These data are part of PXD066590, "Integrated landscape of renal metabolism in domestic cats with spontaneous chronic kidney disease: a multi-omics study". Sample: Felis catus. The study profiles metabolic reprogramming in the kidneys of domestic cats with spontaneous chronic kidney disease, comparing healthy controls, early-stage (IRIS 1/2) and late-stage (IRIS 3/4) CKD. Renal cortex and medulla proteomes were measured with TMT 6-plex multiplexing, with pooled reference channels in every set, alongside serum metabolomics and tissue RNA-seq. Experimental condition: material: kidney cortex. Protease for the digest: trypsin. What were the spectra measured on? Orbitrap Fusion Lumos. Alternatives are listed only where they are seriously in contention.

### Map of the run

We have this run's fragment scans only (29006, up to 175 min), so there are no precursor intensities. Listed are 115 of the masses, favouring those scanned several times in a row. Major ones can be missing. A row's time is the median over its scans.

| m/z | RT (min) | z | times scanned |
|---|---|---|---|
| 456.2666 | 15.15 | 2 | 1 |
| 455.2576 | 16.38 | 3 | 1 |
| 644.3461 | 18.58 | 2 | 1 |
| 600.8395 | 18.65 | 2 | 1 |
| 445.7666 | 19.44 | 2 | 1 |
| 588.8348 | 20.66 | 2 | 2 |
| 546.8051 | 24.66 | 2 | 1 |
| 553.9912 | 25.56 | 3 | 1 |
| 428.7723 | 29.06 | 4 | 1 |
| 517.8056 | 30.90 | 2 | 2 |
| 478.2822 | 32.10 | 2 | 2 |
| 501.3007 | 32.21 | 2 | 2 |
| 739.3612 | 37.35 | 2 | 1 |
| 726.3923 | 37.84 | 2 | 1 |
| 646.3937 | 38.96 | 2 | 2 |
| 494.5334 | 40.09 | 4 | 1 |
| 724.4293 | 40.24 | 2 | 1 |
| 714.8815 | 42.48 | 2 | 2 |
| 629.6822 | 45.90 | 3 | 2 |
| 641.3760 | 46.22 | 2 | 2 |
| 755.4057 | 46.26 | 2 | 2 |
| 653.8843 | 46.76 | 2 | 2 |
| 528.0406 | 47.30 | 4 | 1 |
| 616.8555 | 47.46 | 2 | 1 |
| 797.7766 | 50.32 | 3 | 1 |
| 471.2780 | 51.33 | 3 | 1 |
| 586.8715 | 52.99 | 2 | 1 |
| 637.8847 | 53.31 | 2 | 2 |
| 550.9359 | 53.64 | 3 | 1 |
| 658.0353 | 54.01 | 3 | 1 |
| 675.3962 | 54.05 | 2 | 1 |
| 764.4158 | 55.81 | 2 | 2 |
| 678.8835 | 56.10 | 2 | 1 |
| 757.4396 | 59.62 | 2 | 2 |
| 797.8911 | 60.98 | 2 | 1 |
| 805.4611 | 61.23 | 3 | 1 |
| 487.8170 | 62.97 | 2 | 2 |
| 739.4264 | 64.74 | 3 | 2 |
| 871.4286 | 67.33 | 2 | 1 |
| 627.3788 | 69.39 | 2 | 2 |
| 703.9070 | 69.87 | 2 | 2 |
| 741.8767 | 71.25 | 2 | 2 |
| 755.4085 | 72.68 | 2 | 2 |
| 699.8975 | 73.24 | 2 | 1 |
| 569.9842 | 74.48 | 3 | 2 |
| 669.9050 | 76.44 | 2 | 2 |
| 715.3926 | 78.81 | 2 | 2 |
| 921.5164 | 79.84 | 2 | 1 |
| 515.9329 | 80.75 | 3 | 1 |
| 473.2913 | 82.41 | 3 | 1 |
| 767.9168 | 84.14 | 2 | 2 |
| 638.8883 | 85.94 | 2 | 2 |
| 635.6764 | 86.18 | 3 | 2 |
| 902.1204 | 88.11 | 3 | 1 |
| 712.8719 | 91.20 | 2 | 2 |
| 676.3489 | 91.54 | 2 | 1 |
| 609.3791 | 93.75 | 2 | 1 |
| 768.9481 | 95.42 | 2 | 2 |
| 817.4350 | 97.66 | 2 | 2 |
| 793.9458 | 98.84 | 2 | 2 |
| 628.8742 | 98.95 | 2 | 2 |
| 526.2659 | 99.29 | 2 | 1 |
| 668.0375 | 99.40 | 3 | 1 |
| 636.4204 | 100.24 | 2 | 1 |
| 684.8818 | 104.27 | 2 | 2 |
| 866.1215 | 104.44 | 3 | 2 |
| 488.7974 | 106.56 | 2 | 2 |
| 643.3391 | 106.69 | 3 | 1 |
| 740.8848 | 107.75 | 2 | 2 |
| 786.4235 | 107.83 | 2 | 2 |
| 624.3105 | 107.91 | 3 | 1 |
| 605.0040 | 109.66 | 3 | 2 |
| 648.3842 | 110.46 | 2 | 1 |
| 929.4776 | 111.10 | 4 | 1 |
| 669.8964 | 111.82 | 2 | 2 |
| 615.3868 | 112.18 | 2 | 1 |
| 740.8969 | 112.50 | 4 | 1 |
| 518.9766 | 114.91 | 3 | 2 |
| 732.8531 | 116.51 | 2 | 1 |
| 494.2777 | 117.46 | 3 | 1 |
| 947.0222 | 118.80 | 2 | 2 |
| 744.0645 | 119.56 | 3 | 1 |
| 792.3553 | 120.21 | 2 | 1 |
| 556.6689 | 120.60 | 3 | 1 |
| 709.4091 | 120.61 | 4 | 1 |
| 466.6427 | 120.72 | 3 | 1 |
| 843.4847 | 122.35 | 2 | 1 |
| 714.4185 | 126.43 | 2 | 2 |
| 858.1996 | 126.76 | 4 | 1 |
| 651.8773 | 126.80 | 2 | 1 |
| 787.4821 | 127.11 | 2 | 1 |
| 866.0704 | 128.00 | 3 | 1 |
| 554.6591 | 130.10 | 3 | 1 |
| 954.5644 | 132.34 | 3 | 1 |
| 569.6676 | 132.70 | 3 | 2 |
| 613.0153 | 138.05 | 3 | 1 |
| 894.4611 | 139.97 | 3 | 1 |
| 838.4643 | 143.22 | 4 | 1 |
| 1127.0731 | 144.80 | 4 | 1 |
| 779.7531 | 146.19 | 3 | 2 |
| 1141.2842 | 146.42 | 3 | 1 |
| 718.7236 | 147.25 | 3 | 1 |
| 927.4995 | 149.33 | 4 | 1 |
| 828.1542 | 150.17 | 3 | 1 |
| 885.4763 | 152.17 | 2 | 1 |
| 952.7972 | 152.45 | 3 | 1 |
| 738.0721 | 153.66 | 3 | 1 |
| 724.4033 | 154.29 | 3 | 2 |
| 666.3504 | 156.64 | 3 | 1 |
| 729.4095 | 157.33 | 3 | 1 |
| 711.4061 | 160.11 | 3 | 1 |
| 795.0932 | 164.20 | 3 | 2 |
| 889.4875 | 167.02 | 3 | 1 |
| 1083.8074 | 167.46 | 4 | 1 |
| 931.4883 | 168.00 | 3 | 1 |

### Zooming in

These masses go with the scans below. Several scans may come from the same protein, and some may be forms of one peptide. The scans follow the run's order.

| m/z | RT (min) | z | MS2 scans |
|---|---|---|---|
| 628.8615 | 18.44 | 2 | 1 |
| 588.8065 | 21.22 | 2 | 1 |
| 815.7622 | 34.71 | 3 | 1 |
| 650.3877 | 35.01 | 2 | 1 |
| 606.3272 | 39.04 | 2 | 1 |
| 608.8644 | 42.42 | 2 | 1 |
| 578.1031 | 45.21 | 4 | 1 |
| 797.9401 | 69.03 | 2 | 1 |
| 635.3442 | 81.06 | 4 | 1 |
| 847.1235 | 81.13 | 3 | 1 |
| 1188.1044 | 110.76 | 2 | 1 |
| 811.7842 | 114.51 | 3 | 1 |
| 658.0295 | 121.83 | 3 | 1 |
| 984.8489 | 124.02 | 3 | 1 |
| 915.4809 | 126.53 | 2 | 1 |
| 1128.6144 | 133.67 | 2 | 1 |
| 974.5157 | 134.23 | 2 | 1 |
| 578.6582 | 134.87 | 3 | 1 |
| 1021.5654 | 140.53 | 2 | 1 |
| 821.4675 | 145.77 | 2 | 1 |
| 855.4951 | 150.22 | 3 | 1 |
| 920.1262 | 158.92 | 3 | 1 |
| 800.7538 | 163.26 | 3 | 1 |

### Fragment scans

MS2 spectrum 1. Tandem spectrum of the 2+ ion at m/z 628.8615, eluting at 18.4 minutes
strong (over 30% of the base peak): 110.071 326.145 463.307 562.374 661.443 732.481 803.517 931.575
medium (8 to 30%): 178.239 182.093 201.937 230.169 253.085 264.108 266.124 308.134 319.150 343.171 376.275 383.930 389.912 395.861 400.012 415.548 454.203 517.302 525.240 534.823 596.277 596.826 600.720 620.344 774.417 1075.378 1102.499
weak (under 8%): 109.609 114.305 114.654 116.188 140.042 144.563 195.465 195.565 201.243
Peak assignments: 376.28 is y1 | 463.31 is y2 | 562.37 is y3 | 661.44 is y4 | 732.48 is y5 | 803.52 is y6 | 931.58 is y7 | 534.82 is y8(2+) | 326.15 is b3 | 454.20 is b4 | 525.24 is b5 | 596.28 is b6 | 308.13 is b3-H2O | 620.34 is parent-NH3(2+) | 266.12 is internal HQ | 110.07 is imm H | 230.17 is tag ion
Assignment: STHQAAVVSK[+229.1629]
Match probability: 99%
Protein: Caldesmon 1 (CALD1, A0ABI7WW06)

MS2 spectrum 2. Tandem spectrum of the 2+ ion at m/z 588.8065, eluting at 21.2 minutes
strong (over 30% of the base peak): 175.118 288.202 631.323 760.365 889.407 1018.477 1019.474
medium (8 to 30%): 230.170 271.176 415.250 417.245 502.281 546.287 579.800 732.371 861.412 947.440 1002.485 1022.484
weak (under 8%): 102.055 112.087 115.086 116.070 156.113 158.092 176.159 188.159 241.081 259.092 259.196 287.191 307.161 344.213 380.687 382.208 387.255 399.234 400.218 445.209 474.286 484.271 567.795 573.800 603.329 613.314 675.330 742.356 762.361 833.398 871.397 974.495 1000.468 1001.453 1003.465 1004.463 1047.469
Peak assignments: 175.12 is y1 | 288.20 is y2 | 417.25 is y3 | 546.29 is y4 | 675.33 is y5 | 762.36 is y6 | 833.40 is y7 | 287.19 is b1 | 344.21 is b2 | 415.25 is b3 | 502.28 is b4 | 631.32 is b5 | 760.37 is b6 | 889.41 is b7 | 1002.49 is b8 | 158.09 is y1-NH3 | 271.18 is y2-NH3 | 399.23 is y3-H2O | 400.22 is y3-NH3 | 484.27 is b4-H2O | 613.31 is b5-H2O | 742.36 is b6-H2O | 871.40 is b7-H2O | 259.20 is a1 | 387.26 is a3 | 474.29 is a4 | 603.33 is a5 | 732.37 is a6 | 861.41 is a7 | 974.50 is a8 | 579.80 is parent-H2O(2+) | 241.08 is internal EE-H2O | 259.09 is internal EE | 102.06 is imm E | 112.09 is imm R-NH3 | 230.17 is tag ion
Assignment: [+229.1629]-GGASEEEIR
Match probability: 99%
Protein: Carboxylic ester hydrolase (CES-K1, Q766D7)

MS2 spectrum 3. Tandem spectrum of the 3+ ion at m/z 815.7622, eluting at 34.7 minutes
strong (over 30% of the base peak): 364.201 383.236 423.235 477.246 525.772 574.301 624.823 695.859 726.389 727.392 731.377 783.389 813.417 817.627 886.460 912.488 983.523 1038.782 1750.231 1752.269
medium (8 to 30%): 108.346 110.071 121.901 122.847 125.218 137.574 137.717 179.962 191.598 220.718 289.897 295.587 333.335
Peak assignments: none made
Assignment: no peptide assigned

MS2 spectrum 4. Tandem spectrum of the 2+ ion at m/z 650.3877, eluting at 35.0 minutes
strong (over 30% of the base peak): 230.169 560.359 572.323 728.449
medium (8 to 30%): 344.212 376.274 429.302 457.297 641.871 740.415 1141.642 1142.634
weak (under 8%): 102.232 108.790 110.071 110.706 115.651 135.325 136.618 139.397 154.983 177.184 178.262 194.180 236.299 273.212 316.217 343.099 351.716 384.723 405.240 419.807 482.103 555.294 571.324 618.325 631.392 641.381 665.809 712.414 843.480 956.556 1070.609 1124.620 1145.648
Peak assignments: 376.27 is y1 | 560.36 is y3 | 631.39 is y4 | 728.45 is y5 | 843.48 is y6 | 956.56 is y7 | 344.21 is b1 | 457.30 is b2 | 572.32 is b3 | 740.42 is b5 | 555.29 is b3-NH3 | 316.22 is a1 | 429.30 is a2 | 712.41 is a5 | 641.38 is parent-H2O(2+) | 641.87 is parent-NH3(2+) | 230.17 is tag ion
Assignment: [+229.1629]-NLDPAPSK[+229.1629]
Match probability: 99%
Protein: Major facilitator superfamily (MFS) profile domain-containing protein (SLC37A4, A0ABI7Y3C4)

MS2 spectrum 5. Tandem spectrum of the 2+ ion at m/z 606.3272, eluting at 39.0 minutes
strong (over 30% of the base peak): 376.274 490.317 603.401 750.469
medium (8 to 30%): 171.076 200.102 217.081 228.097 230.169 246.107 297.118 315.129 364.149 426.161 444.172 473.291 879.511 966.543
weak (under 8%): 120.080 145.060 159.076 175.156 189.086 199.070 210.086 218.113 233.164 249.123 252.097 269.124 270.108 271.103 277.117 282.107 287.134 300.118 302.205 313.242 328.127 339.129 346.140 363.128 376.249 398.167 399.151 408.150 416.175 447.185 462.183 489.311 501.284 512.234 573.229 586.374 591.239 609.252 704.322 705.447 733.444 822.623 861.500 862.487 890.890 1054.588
Peak assignments: 376.27 is y1 | 490.32 is y2 | 603.40 is y3 | 750.47 is y4 | 879.51 is y5 | 966.54 is y6 | 145.06 is b2 | 246.11 is b3 | 462.18 is b5 | 609.25 is b6 | 473.29 is y2-NH3 | 586.37 is y3-NH3 | 733.44 is y4-NH3 | 861.50 is y5-H2O | 862.49 is y5-NH3 | 228.10 is b3-H2O | 315.13 is b4-H2O | 444.17 is b5-H2O | 591.24 is b6-H2O | 704.32 is b7-H2O | 218.11 is a3 | 159.08 is internal GT | 171.08 is internal TS-H2O | 189.09 is internal TS | 199.07 is internal SE-H2O | 217.08 is internal SE | 249.12 is internal EF-CO | 277.12 is internal EF | 346.14 is internal SEF-H2O | 364.15 is internal SEF | 120.08 is imm F | 230.17 is tag ion
Assignment: SGTSEFLNK[+229.1629]
Match probability: 99%
Protein: Histidine kinase/HSP90-like ATPase domain-containing protein (HSP90B1, A0ABI7Y6V5)

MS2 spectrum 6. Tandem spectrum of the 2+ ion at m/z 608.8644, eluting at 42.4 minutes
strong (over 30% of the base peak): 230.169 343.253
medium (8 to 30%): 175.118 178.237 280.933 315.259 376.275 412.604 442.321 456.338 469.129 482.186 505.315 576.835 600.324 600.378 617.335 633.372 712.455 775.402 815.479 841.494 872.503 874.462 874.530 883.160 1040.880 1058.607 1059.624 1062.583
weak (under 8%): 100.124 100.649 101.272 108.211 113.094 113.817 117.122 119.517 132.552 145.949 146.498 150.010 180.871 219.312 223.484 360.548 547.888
Peak assignments: none made
Assignment: not identified

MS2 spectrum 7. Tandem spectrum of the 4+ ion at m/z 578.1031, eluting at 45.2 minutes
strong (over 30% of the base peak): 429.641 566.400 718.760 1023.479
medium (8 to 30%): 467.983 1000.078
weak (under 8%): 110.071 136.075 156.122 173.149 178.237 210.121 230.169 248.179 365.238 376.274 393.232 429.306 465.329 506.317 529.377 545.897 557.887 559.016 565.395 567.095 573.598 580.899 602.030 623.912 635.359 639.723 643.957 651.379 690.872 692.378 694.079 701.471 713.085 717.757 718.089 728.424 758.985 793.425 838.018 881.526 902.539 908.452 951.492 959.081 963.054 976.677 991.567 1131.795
Peak assignments: 376.27 is y1 | 545.90 is y3(2+) | 643.96 is y5(2+) | 429.64 is y5(3+) | 701.47 is y6(2+) | 467.98 is y6(3+) | 758.99 is y7(2+) | 838.02 is y9(2+) | 559.02 is y9(3+) | 902.54 is y10(2+) | 602.03 is y10(3+) | 959.08 is y11(2+) | 639.72 is y11(3+) | 393.23 is b1 | 506.32 is b2 | 635.36 is b3 | 692.38 is b4 | 793.43 is b5 | 908.45 is b6 | 1023.48 is b7 | 365.24 is a1 | 573.60 is parent-H2O(4+) | 136.08 is imm Y | 230.17 is tag ion
Assignment: [+229.1629]-YLEGTDDPVK[+229.1629]K[+229.1629]K[+229.1629]
Match probability: 99%
Protein: Carboxylic ester hydrolase (CES-K1, Q766D7)

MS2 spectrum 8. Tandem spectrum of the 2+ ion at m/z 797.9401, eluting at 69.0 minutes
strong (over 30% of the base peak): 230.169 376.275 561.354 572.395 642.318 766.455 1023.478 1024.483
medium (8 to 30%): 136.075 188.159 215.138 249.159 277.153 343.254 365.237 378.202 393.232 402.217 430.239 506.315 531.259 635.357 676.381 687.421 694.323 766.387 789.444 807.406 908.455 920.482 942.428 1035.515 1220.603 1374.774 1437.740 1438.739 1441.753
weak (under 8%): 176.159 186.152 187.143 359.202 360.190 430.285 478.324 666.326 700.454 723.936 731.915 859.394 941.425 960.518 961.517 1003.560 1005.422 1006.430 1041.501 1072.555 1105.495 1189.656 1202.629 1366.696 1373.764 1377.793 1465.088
Relative to scan 7, the neutral mass is about 714.52 Da lighter. Shared peaks include scan 7's b1, b2, b3, b6, b7 and y1.
Peak assignments: 376.28 is y1 | 572.40 is y3 | 687.42 is y4 | 960.52 is y7 | 393.23 is b1 | 506.32 is b2 | 635.36 is b3 | 908.46 is b6 | 1023.48 is b7 | 365.24 is a1 | 478.32 is a2 | 136.08 is imm Y | 230.17 is tag ion | 961.52 is y7+i
Assignment: [+229.1629]-YLEGTDDPVK[+229.1629]
Match probability: 99%
Protein: Carboxylic ester hydrolase (CES-K1, Q766D7)

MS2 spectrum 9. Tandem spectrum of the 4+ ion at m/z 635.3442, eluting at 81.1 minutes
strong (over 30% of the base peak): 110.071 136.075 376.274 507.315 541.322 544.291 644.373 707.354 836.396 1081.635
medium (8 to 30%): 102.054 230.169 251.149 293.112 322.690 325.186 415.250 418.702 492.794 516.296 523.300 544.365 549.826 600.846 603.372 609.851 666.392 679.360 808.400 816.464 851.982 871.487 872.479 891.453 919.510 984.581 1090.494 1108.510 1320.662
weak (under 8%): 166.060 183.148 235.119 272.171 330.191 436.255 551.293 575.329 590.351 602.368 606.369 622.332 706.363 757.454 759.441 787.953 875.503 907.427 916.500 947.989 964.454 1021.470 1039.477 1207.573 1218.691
Peak assignments: 376.27 is y1 | 507.32 is y2 | 644.37 is y3 | 322.69 is y3(2+) | 757.45 is y4 | 436.26 is y5(2+) | 984.58 is y6 | 492.79 is y6(2+) | 1081.64 is y7 | 541.32 is y7(2+) | 1218.69 is y8 | 609.85 is y8(2+) | 666.39 is y9(2+) | 759.44 is y11(2+) | 787.95 is y12(2+) | 816.46 is y13(2+) | 851.98 is y14(2+) | 916.50 is y15(2+) | 415.25 is b2 | 544.29 is b3 | 707.35 is b4 | 836.40 is b5 | 907.43 is b6 | 964.45 is b7 | 1021.47 is b8 | 1108.51 is b9 | 1207.57 is b10 | 1320.66 is b11 | 891.45 is b15(2+) | 947.99 is b16(2+) | 1090.49 is b9-H2O | 516.30 is a3 | 679.36 is a4 | 808.40 is a5 | 235.12 is internal HP | 251.15 is internal IH | 293.11 is internal EY | 325.19 is internal PLN | 575.33 is internal PLNLH | 706.36 is internal PLNLHM | 102.05 is imm E | 110.07 is imm H | 136.08 is imm Y | 230.17 is tag ion
Assignment: [+229.1629]-GQEYEAGGSVIHPLNLHMK[+229.1629]
Match probability: 99%
Protein: Prenylcysteine oxidase 1 (PCYOX1, A0ABI7X930)

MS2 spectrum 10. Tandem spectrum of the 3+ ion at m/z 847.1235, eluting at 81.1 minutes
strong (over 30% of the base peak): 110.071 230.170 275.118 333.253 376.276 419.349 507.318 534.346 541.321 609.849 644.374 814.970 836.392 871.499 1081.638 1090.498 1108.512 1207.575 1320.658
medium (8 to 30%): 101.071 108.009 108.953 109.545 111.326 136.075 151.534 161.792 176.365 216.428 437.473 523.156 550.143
Peak assignments: 376.28 is y1 | 507.32 is y2 | 644.37 is y3 | 871.50 is y5 | 1081.64 is y7 | 541.32 is y7(2+) | 609.85 is y8(2+) | 836.39 is b5 | 1108.51 is b9 | 1207.58 is b10 | 1320.66 is b11 | 1090.50 is b9-H2O | 101.07 is imm Q | 110.07 is imm H | 136.08 is imm Y | 230.17 is tag ion
Assignment: [+229.1629]-GQEYEAGGSVIHPLNLHMK[+229.1629] at M+1
Match probability: 99%
Protein: Prenylcysteine oxidase 1 (PCYOX1, A0ABI7X930)

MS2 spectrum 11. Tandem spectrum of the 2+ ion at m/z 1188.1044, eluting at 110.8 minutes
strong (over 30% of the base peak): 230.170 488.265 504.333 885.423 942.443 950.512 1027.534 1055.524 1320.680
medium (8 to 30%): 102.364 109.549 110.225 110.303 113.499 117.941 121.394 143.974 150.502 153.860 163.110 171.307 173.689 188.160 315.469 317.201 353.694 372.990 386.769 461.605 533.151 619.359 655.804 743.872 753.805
Peak assignments: 504.33 is y2 | 619.36 is y3 | 950.51 is y6 | 1320.68 is y9 | 317.20 is b1 | 488.27 is b3 | 885.42 is b7 | 942.44 is b8 | 1055.52 is b9 | 1027.53 is a9 | 230.17 is tag ion
Assignment: [+229.1629]-SGNPNGEGLPSWPAYDQK[+229.1629]
Match probability: 90%
Protein: Carboxylic ester hydrolase (CES-K1, Q766D7)

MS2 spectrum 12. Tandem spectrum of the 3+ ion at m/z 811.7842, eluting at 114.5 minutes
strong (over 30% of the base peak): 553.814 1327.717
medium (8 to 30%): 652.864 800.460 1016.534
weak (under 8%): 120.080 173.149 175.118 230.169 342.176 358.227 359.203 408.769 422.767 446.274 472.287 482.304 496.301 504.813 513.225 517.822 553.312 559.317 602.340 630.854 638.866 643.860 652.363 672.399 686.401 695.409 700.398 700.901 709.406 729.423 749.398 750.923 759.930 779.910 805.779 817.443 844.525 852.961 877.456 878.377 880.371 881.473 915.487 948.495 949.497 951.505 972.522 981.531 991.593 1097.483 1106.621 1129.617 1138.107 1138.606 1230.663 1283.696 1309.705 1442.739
Peak assignments: 175.12 is y1 | 359.20 is y3 | 472.29 is y4 | 559.32 is y5 | 672.40 is y6 | 729.42 is y7 | 800.46 is y8 | 915.49 is y9 | 1016.53 is y10 | 1129.62 is y11 | 1230.66 is y12 | 1327.72 is y13 | 1442.74 is y14 | 358.23 is b1 | 844.53 is b3 | 422.77 is b3(2+) | 991.59 is b4 | 496.30 is b4(2+) | 1106.62 is b5 | 553.81 is b5(2+) | 602.34 is b6(2+) | 652.86 is b7(2+) | 709.41 is b8(2+) | 759.93 is b9(2+) | 817.44 is b10(2+) | 852.96 is b11(2+) | 881.47 is b12(2+) | 981.53 is b14(2+) | 342.18 is y3-NH3 | 1309.71 is y13-H2O | 643.86 is b7-H2O(2+) | 700.40 is b8-H2O(2+) | 750.92 is b9-H2O(2+) | 972.52 is b14-H2O(2+) | 805.78 is parent-H2O(3+) | 749.40 is internal K[+229.1629]EFD | 120.08 is imm F | 230.17 is tag ion
Assignment: [+229.1629]-QK[+229.1629]EFDPTITDAGLSLPSR
Match probability: 99%
Protein: Caldesmon 1 (CALD1, A0ABI7WW06)

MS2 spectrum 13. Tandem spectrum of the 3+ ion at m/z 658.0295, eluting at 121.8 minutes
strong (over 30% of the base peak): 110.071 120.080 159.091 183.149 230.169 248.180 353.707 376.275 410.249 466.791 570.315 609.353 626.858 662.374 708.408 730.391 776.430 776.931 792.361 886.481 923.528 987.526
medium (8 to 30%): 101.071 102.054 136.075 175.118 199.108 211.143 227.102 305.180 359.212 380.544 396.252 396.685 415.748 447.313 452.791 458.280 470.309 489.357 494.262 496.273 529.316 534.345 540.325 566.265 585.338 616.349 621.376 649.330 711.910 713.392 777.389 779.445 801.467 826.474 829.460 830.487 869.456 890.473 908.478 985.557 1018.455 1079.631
Peak assignments: 175.12 is y1 | 649.33 is y5 | 777.39 is y6 | 890.47 is y7 | 987.53 is y8 | 494.26 is y8(2+) | 359.21 is b1 | 458.28 is b2 | 529.32 is b3 | 616.35 is b4 | 730.39 is b5 | 829.46 is b6 | 886.48 is b7 | 985.56 is b8 | 470.31 is y4-CH4SO | 585.34 is y5-CH4SO | 713.39 is y6-CH4SO | 826.47 is y7-CH4SO | 923.53 is y8-CH4SO | 869.46 is b7-NH3 | 801.47 is a6 | 101.07 is imm Q | 102.05 is imm E | 230.17 is tag ion
Assignment: [+229.1629]-EVASNVGVPLQDLM[+15.9949]VR
Match probability: 99%
Protein: Aspartyl aminopeptidase (DNPEP, A0ABI7XXC0)

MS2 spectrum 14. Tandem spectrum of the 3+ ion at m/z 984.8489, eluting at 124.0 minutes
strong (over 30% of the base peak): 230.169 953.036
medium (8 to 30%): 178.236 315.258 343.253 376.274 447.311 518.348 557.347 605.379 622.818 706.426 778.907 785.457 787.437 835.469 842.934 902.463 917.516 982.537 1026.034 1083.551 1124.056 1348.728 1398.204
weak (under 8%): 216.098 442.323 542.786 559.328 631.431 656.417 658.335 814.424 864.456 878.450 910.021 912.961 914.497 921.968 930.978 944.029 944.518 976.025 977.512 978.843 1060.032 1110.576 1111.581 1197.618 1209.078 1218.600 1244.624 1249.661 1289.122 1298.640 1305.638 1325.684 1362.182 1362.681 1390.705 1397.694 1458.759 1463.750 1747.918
Peak assignments: 376.27 is y1 | 447.31 is y2 | 518.35 is y3 | 605.38 is y4 | 706.43 is y5 | 835.47 is y6 | 982.54 is y7 | 1197.62 is y9 | 1325.68 is y11 | 1026.03 is y18(2+) | 1083.55 is y19(2+) | 1305.64 is y23(2+) | 343.25 is b1 | 559.33 is b3 | 787.44 is b5 | 902.46 is b6 | 1244.62 is b9 | 622.82 is b9(2+) | 658.34 is b10(2+) | 778.91 is b12(2+) | 814.42 is b13(2+) | 842.93 is b14(2+) | 878.45 is b15(2+) | 921.97 is b16(2+) | 1124.06 is b19(2+) | 1289.12 is b23(2+) | 1111.58 is b8-H2O | 1298.64 is b10-NH3 | 912.96 is b16-H2O(2+) | 1209.08 is b21-H2O(2+) | 315.26 is a1 | 978.84 is parent-H2O(3+) | 216.10 is internal SQ | 230.17 is tag ion
Assignment: [+229.1629]-LSELDDRADALQAGASQFETSAAK[+229.1629]
Match probability: 99%
Protein: Vesicle associated membrane protein 3 (VAMP3, A0ABI8A3L0)

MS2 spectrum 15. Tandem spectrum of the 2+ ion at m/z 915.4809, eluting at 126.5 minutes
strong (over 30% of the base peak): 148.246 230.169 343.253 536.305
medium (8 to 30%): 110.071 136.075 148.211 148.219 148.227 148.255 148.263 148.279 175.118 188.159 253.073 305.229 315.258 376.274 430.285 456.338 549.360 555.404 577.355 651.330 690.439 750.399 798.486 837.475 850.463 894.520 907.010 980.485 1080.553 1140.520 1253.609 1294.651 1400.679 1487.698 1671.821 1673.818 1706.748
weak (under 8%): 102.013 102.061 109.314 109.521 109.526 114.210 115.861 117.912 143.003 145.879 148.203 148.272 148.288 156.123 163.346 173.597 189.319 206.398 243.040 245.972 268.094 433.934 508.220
Peak assignments: 376.27 is y1 | 536.31 is y2 | 651.33 is y3 | 750.40 is y4 | 980.49 is y6 | 1140.52 is y7 | 1253.61 is y8 | 1400.68 is y9 | 1487.70 is y10 | 343.25 is b1 | 430.29 is b2 | 577.36 is b3 | 690.44 is b4 | 850.46 is b5 | 1080.55 is b7 | 1294.65 is b9 | 315.26 is a1 | 549.36 is a3 | 508.22 is internal SFIC[+57.0215] | 230.17 is tag ion
Assignment: [+229.1629]-LSFIC[+57.0215]TEVDC[+57.0215]K[+229.1629]
Match probability: 99%
Protein: PH domain-containing protein (FERMT2, A0ABI7WSG6)

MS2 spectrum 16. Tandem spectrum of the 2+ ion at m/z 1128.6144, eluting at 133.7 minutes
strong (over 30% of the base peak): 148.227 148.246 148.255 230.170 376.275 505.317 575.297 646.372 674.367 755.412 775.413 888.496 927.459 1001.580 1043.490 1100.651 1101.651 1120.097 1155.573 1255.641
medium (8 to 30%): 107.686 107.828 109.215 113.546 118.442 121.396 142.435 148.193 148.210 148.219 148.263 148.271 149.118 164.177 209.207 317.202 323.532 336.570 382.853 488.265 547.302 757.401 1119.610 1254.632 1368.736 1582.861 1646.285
Peak assignments: none made
Assignment: no confident match

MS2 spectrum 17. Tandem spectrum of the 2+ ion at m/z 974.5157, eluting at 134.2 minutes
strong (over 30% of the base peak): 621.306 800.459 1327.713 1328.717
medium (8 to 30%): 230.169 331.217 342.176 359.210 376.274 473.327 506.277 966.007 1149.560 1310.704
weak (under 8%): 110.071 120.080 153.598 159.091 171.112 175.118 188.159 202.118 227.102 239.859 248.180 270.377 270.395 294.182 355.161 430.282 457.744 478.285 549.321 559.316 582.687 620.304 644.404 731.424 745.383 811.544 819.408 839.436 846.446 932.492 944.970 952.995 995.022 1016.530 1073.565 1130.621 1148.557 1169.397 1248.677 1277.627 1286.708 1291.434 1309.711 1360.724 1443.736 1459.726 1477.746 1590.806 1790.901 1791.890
Against scan 12, the neutral mass is about 485.31 Da lighter. The peaks in common include that scan's y1, y5, y8, y10 and y13. Moved by the same mass: that scan's b3 to 359.21 (b1 here), b4 to 506.28 (b2 here), b5 to 621.31 (b3 here).
Peak assignments: 175.12 is y1 | 559.32 is y5 | 800.46 is y8 | 1016.53 is y10 | 1327.71 is y13 | 359.21 is b1 | 506.28 is b2 | 621.31 is b3 | 819.41 is b5 | 932.49 is b6 | 1148.56 is b8 | 342.18 is y3-NH3 | 1309.71 is y13-H2O | 331.22 is a1 | 478.29 is a2 | 966.01 is parent-NH3(2+) | 171.11 is internal GL | 120.08 is imm F | 230.17 is tag ion
Assignment: [+229.1629]-EFDPTITDAGLSLPSR
Match probability: 99%
Protein: Caldesmon 1 (CALD1, A0ABI7WW06)

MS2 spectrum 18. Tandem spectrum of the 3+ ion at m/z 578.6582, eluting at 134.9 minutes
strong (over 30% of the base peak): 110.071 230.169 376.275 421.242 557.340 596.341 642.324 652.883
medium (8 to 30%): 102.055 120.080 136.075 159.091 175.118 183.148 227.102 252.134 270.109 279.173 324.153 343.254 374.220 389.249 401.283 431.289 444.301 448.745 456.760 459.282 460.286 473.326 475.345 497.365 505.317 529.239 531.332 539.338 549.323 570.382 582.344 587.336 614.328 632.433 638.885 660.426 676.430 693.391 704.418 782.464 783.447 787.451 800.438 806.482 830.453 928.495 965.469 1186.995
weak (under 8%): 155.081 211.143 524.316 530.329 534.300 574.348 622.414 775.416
Peak assignments: 175.12 is y1 | 401.28 is y3 | 530.33 is y4 | 693.39 is y5 | 806.48 is y6 | 444.30 is b2 | 531.33 is b3 | 800.44 is b6 | 928.50 is b7 | 102.06 is imm E | 136.08 is imm Y | 230.17 is tag ion
Assignment: [+229.1629]-TLSPGDQLYEIIR
Match probability: 90%
Protein: Peptidoglycan-recognition protein (PGLYRP1, A0ABI8A6V3)

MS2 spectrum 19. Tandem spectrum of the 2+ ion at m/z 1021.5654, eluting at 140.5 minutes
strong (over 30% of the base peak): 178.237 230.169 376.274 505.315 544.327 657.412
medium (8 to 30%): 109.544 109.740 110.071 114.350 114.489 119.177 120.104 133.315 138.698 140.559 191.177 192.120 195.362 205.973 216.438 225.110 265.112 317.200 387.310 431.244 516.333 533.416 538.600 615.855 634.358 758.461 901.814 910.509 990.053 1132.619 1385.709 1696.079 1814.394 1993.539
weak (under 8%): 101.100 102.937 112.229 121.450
Peak assignments: 376.27 is y1 | 505.32 is y2 | 634.36 is y3 | 910.51 is y5 | 1385.71 is y10 | 317.20 is b1 | 431.24 is b2 | 544.33 is b3 | 657.41 is b4 | 758.46 is b5 | 1132.62 is b9 | 516.33 is a3 | 230.17 is tag ion
Assignment: [+229.1629]-SNLITGSVMYIEEK[+229.1629]
Match probability: 99%
Protein: Prenylcysteine oxidase 1 (PCYOX1, A0ABI7X930)

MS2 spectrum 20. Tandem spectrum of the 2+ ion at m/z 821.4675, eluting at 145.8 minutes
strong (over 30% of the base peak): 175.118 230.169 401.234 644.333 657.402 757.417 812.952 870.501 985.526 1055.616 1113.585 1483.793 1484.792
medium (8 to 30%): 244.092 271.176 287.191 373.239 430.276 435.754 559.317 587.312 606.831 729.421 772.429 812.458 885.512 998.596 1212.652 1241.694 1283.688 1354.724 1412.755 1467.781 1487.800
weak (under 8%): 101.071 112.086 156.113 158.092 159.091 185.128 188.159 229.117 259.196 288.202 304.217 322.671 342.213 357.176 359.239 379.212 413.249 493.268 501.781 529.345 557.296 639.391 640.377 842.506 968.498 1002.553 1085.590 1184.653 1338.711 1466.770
Peak assignments: 175.12 is y1 | 288.20 is y2 | 359.24 is y3 | 430.28 is y4 | 529.35 is y5 | 657.40 is y6 | 772.43 is y7 | 885.51 is y8 | 998.60 is y9 | 1055.62 is y10 | 1241.69 is y11 | 287.19 is b1 | 401.23 is b2 | 587.31 is b3 | 644.33 is b4 | 757.42 is b5 | 870.50 is b6 | 985.53 is b7 | 1113.59 is b8 | 1212.65 is b9 | 1283.69 is b10 | 1354.72 is b11 | 158.09 is y1-NH3 | 271.18 is y2-NH3 | 342.21 is y3-NH3 | 413.25 is y4-NH3 | 640.38 is y6-NH3 | 1338.71 is y12-NH3 | 968.50 is b7-NH3 | 259.20 is a1 | 373.24 is a2 | 559.32 is a3 | 729.42 is a5 | 842.51 is a6 | 1085.59 is a8 | 1184.65 is a9 | 812.46 is parent-H2O(2+) | 812.95 is parent-NH3(2+) | 185.13 is internal AL | 229.12 is internal LD | 244.09 is internal DQ | 357.18 is internal LDQ | 101.07 is imm Q | 112.09 is imm R-NH3 | 159.09 is imm W | 230.17 is tag ion
Assignment: [+229.1629]-GNWGLLDQVAALR
Match probability: 99%
Protein: Carboxylic ester hydrolase (CES-K1, Q766D7)

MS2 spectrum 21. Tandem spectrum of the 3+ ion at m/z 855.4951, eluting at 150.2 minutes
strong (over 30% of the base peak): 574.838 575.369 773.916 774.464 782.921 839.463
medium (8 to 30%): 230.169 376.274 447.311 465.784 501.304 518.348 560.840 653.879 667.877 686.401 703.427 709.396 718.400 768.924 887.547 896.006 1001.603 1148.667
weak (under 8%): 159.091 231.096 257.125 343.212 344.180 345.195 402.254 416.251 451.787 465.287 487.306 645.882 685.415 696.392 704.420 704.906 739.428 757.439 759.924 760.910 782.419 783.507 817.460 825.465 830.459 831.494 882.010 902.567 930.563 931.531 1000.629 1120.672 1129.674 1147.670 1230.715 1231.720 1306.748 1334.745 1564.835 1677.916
Peak assignments: 376.27 is y1 | 447.31 is y2 | 518.35 is y3 | 575.37 is y4 | 703.43 is y5 | 774.46 is y6 | 887.55 is y7 | 1000.63 is y8 | 1129.67 is y9 | 1230.72 is y10 | 345.20 is b1 | 831.49 is b3 | 416.25 is b3(2+) | 930.56 is b4 | 465.78 is b4(2+) | 1001.60 is b5 | 501.30 is b5(2+) | 1148.67 is b6 | 574.84 is b6(2+) | 1334.75 is b7 | 667.88 is b7(2+) | 718.40 is b8(2+) | 1564.84 is b9 | 782.92 is b9(2+) | 1677.92 is b10 | 839.46 is b10(2+) | 896.01 is b11(2+) | 931.53 is b12(2+) | 686.40 is y5-NH3 | 757.44 is y6-NH3 | 709.40 is b8-H2O(2+) | 773.92 is b9-H2O(2+) | 830.46 is b10-H2O(2+) | 902.57 is a4 | 1120.67 is a6 | 1306.75 is a7 | 231.10 is internal TE | 257.13 is internal AQG | 344.18 is internal TEL | 487.31 is internal K[+229.1629]E | 159.09 is imm W | 230.17 is tag ion | 1231.72 is y10+i
Assignment: [+229.1629]-DK[+229.1629]EVAFWTELLAQGAAK[+229.1629]
Match probability: 99%
Protein: Carboxylic ester hydrolase (CES-K1, Q766D7)

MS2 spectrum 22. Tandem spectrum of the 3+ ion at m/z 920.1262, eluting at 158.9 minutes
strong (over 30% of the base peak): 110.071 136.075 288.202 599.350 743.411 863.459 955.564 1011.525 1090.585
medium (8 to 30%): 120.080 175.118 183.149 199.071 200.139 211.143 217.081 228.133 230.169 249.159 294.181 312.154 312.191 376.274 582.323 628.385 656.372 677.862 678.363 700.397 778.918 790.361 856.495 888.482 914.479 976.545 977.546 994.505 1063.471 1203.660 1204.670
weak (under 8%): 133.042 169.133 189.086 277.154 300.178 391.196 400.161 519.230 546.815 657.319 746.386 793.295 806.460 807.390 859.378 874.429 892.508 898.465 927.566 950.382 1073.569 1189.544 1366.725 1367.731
Peak assignments: 175.12 is y1 | 288.20 is y2 | 599.35 is y5 | 300.18 is y5(2+) | 700.40 is y6 | 863.46 is y7 | 976.55 is y8 | 1090.59 is y9 | 1203.66 is y10 | 1366.73 is y11 | 217.08 is b2 | 582.32 is y5-NH3 | 199.07 is b2-H2O | 312.15 is b3-H2O | 189.09 is a2 | 183.15 is internal IP-CO | 200.14 is internal LN-CO | 211.14 is internal IP | 228.13 is internal LN | 249.16 is internal LY-CO | 277.15 is internal LY | 294.18 is internal PLT-H2O | 312.19 is internal PLT | 391.20 is internal YLN | 120.08 is imm F | 133.04 is imm C(cam) | 136.08 is imm Y | 977.55 is y8+i | 1204.67 is y10+i | 1367.73 is y11+i
Assignment: ESIPLTFSEDC[+57.0215]LYLNIYTPVDLR
Match probability: 90%
Protein: Carboxylic ester hydrolase (CES-K1, Q766D7)

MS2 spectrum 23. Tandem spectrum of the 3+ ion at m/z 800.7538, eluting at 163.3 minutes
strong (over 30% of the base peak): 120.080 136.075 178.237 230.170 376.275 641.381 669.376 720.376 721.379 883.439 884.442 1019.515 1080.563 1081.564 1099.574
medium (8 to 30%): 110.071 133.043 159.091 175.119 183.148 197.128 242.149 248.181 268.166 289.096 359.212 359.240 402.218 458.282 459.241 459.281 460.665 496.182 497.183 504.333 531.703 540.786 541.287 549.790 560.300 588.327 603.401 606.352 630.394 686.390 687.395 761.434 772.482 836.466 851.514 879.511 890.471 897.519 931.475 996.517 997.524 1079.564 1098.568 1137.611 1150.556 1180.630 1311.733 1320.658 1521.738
Peak assignments: 175.12 is y1 | 359.24 is y3 | 630.39 is y6 | 761.43 is y7 | 890.47 is y8 | 1019.52 is y9 | 1150.56 is y10 | 1320.66 is y12 | 1521.74 is y15 | 402.22 is b2 | 459.24 is b3 | 669.38 is b5 | 879.51 is b7 | 1137.61 is b11 | 641.38 is a5 | 851.51 is a7 | 268.17 is internal GPL | 230.17 is tag ion
Assignment: [+229.1629]-GN[+0.9840]GPLPLGGSGLMEEMSALLAR
Match probability: 98%
Protein: WH1 domain-containing protein (SCAF4, A0ABI7WMZ6)

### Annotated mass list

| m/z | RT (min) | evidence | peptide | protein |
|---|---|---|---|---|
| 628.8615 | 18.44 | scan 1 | STHQAAVVSK[+229.1629] | CALD1 |
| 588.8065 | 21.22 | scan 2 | [+229.1629]-GGASEEEIR | CES-K1 |
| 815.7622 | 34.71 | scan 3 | unknown | - |
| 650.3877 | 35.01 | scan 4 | [+229.1629]-NLDPAPSK[+229.1629] | SLC37A4 |
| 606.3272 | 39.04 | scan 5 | SGTSEFLNK[+229.1629] | HSP90B1 |
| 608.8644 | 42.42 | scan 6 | unknown | - |
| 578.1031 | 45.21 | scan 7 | [+229.1629]-YLEGTDDPVK[+229.1629]K[+229.1629]K[+229.1629] | CES-K1 |
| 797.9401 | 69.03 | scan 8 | [+229.1629]-YLEGTDDPVK[+229.1629] | CES-K1 |
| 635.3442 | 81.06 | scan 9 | [+229.1629]-GQEYEAGGSVIHPLNLHMK[+229.1629] | PCYOX1 |
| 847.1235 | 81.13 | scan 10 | [+229.1629]-GQEYEAGGSVIHPLNLHMK[+229.1629] at M+1 | PCYOX1 |
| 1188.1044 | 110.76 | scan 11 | [+229.1629]-SGNPNGEGLPSWPAYDQK[+229.1629] | CES-K1 |
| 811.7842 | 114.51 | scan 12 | [+229.1629]-QK[+229.1629]EFDPTITDAGLSLPSR | CALD1 |
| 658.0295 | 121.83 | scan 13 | [+229.1629]-EVASNVGVPLQDLM[+15.9949]VR | DNPEP |
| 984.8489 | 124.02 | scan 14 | [+229.1629]-LSELDDRADALQAGASQFETSAAK[+229.1629] | VAMP3 |
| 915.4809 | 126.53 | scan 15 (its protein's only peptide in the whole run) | [+229.1629]-LSFIC[+57.0215]TEVDC[+57.0215]K[+229.1629] | FERMT2 (rests on one peptide) |
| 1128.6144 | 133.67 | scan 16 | unknown | - |
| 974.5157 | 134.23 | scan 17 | [+229.1629]-EFDPTITDAGLSLPSR | CALD1 |
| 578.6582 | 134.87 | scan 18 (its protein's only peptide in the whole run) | [+229.1629]-TLSPGDQLYEIIR | PGLYRP1 (rests on one peptide) |
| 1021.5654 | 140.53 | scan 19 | [+229.1629]-SNLITGSVMYIEEK[+229.1629] | PCYOX1 |
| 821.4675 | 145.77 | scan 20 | [+229.1629]-GNWGLLDQVAALR | CES-K1 |
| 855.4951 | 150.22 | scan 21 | [+229.1629]-DK[+229.1629]EVAFWTELLAQGAAK[+229.1629] | CES-K1 |
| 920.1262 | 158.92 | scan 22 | ESIPLTFSEDC[+57.0215]LYLNIYTPVDLR | CES-K1 |
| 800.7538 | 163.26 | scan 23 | [+229.1629]-GN[+0.9840]GPLPLGGSGLMEEMSALLAR | SCAF4 |

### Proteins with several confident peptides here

- Scans 1, 12 and 17: 3 peptides of Caldesmon 1 (CALD1, A0ABI7WW06). These scans cover residues 118-135 and 617-626 of its 786 residues.
- Scans 2, 7, 8, 11, 20, 21 and 22: 7 peptides of Carboxylic ester hydrolase (CES-K1, Q766D7). These scans cover residues 107-129, 188-200, 402-413, 482-490, 505-522 and 540-556 of its 566 residues.
- Scans 9, 10 and 19: 2 peptides of Prenylcysteine oxidase 1 (PCYOX1, A0ABI7X930). These scans cover residues 131-149 and 316-329 of its 554 residues.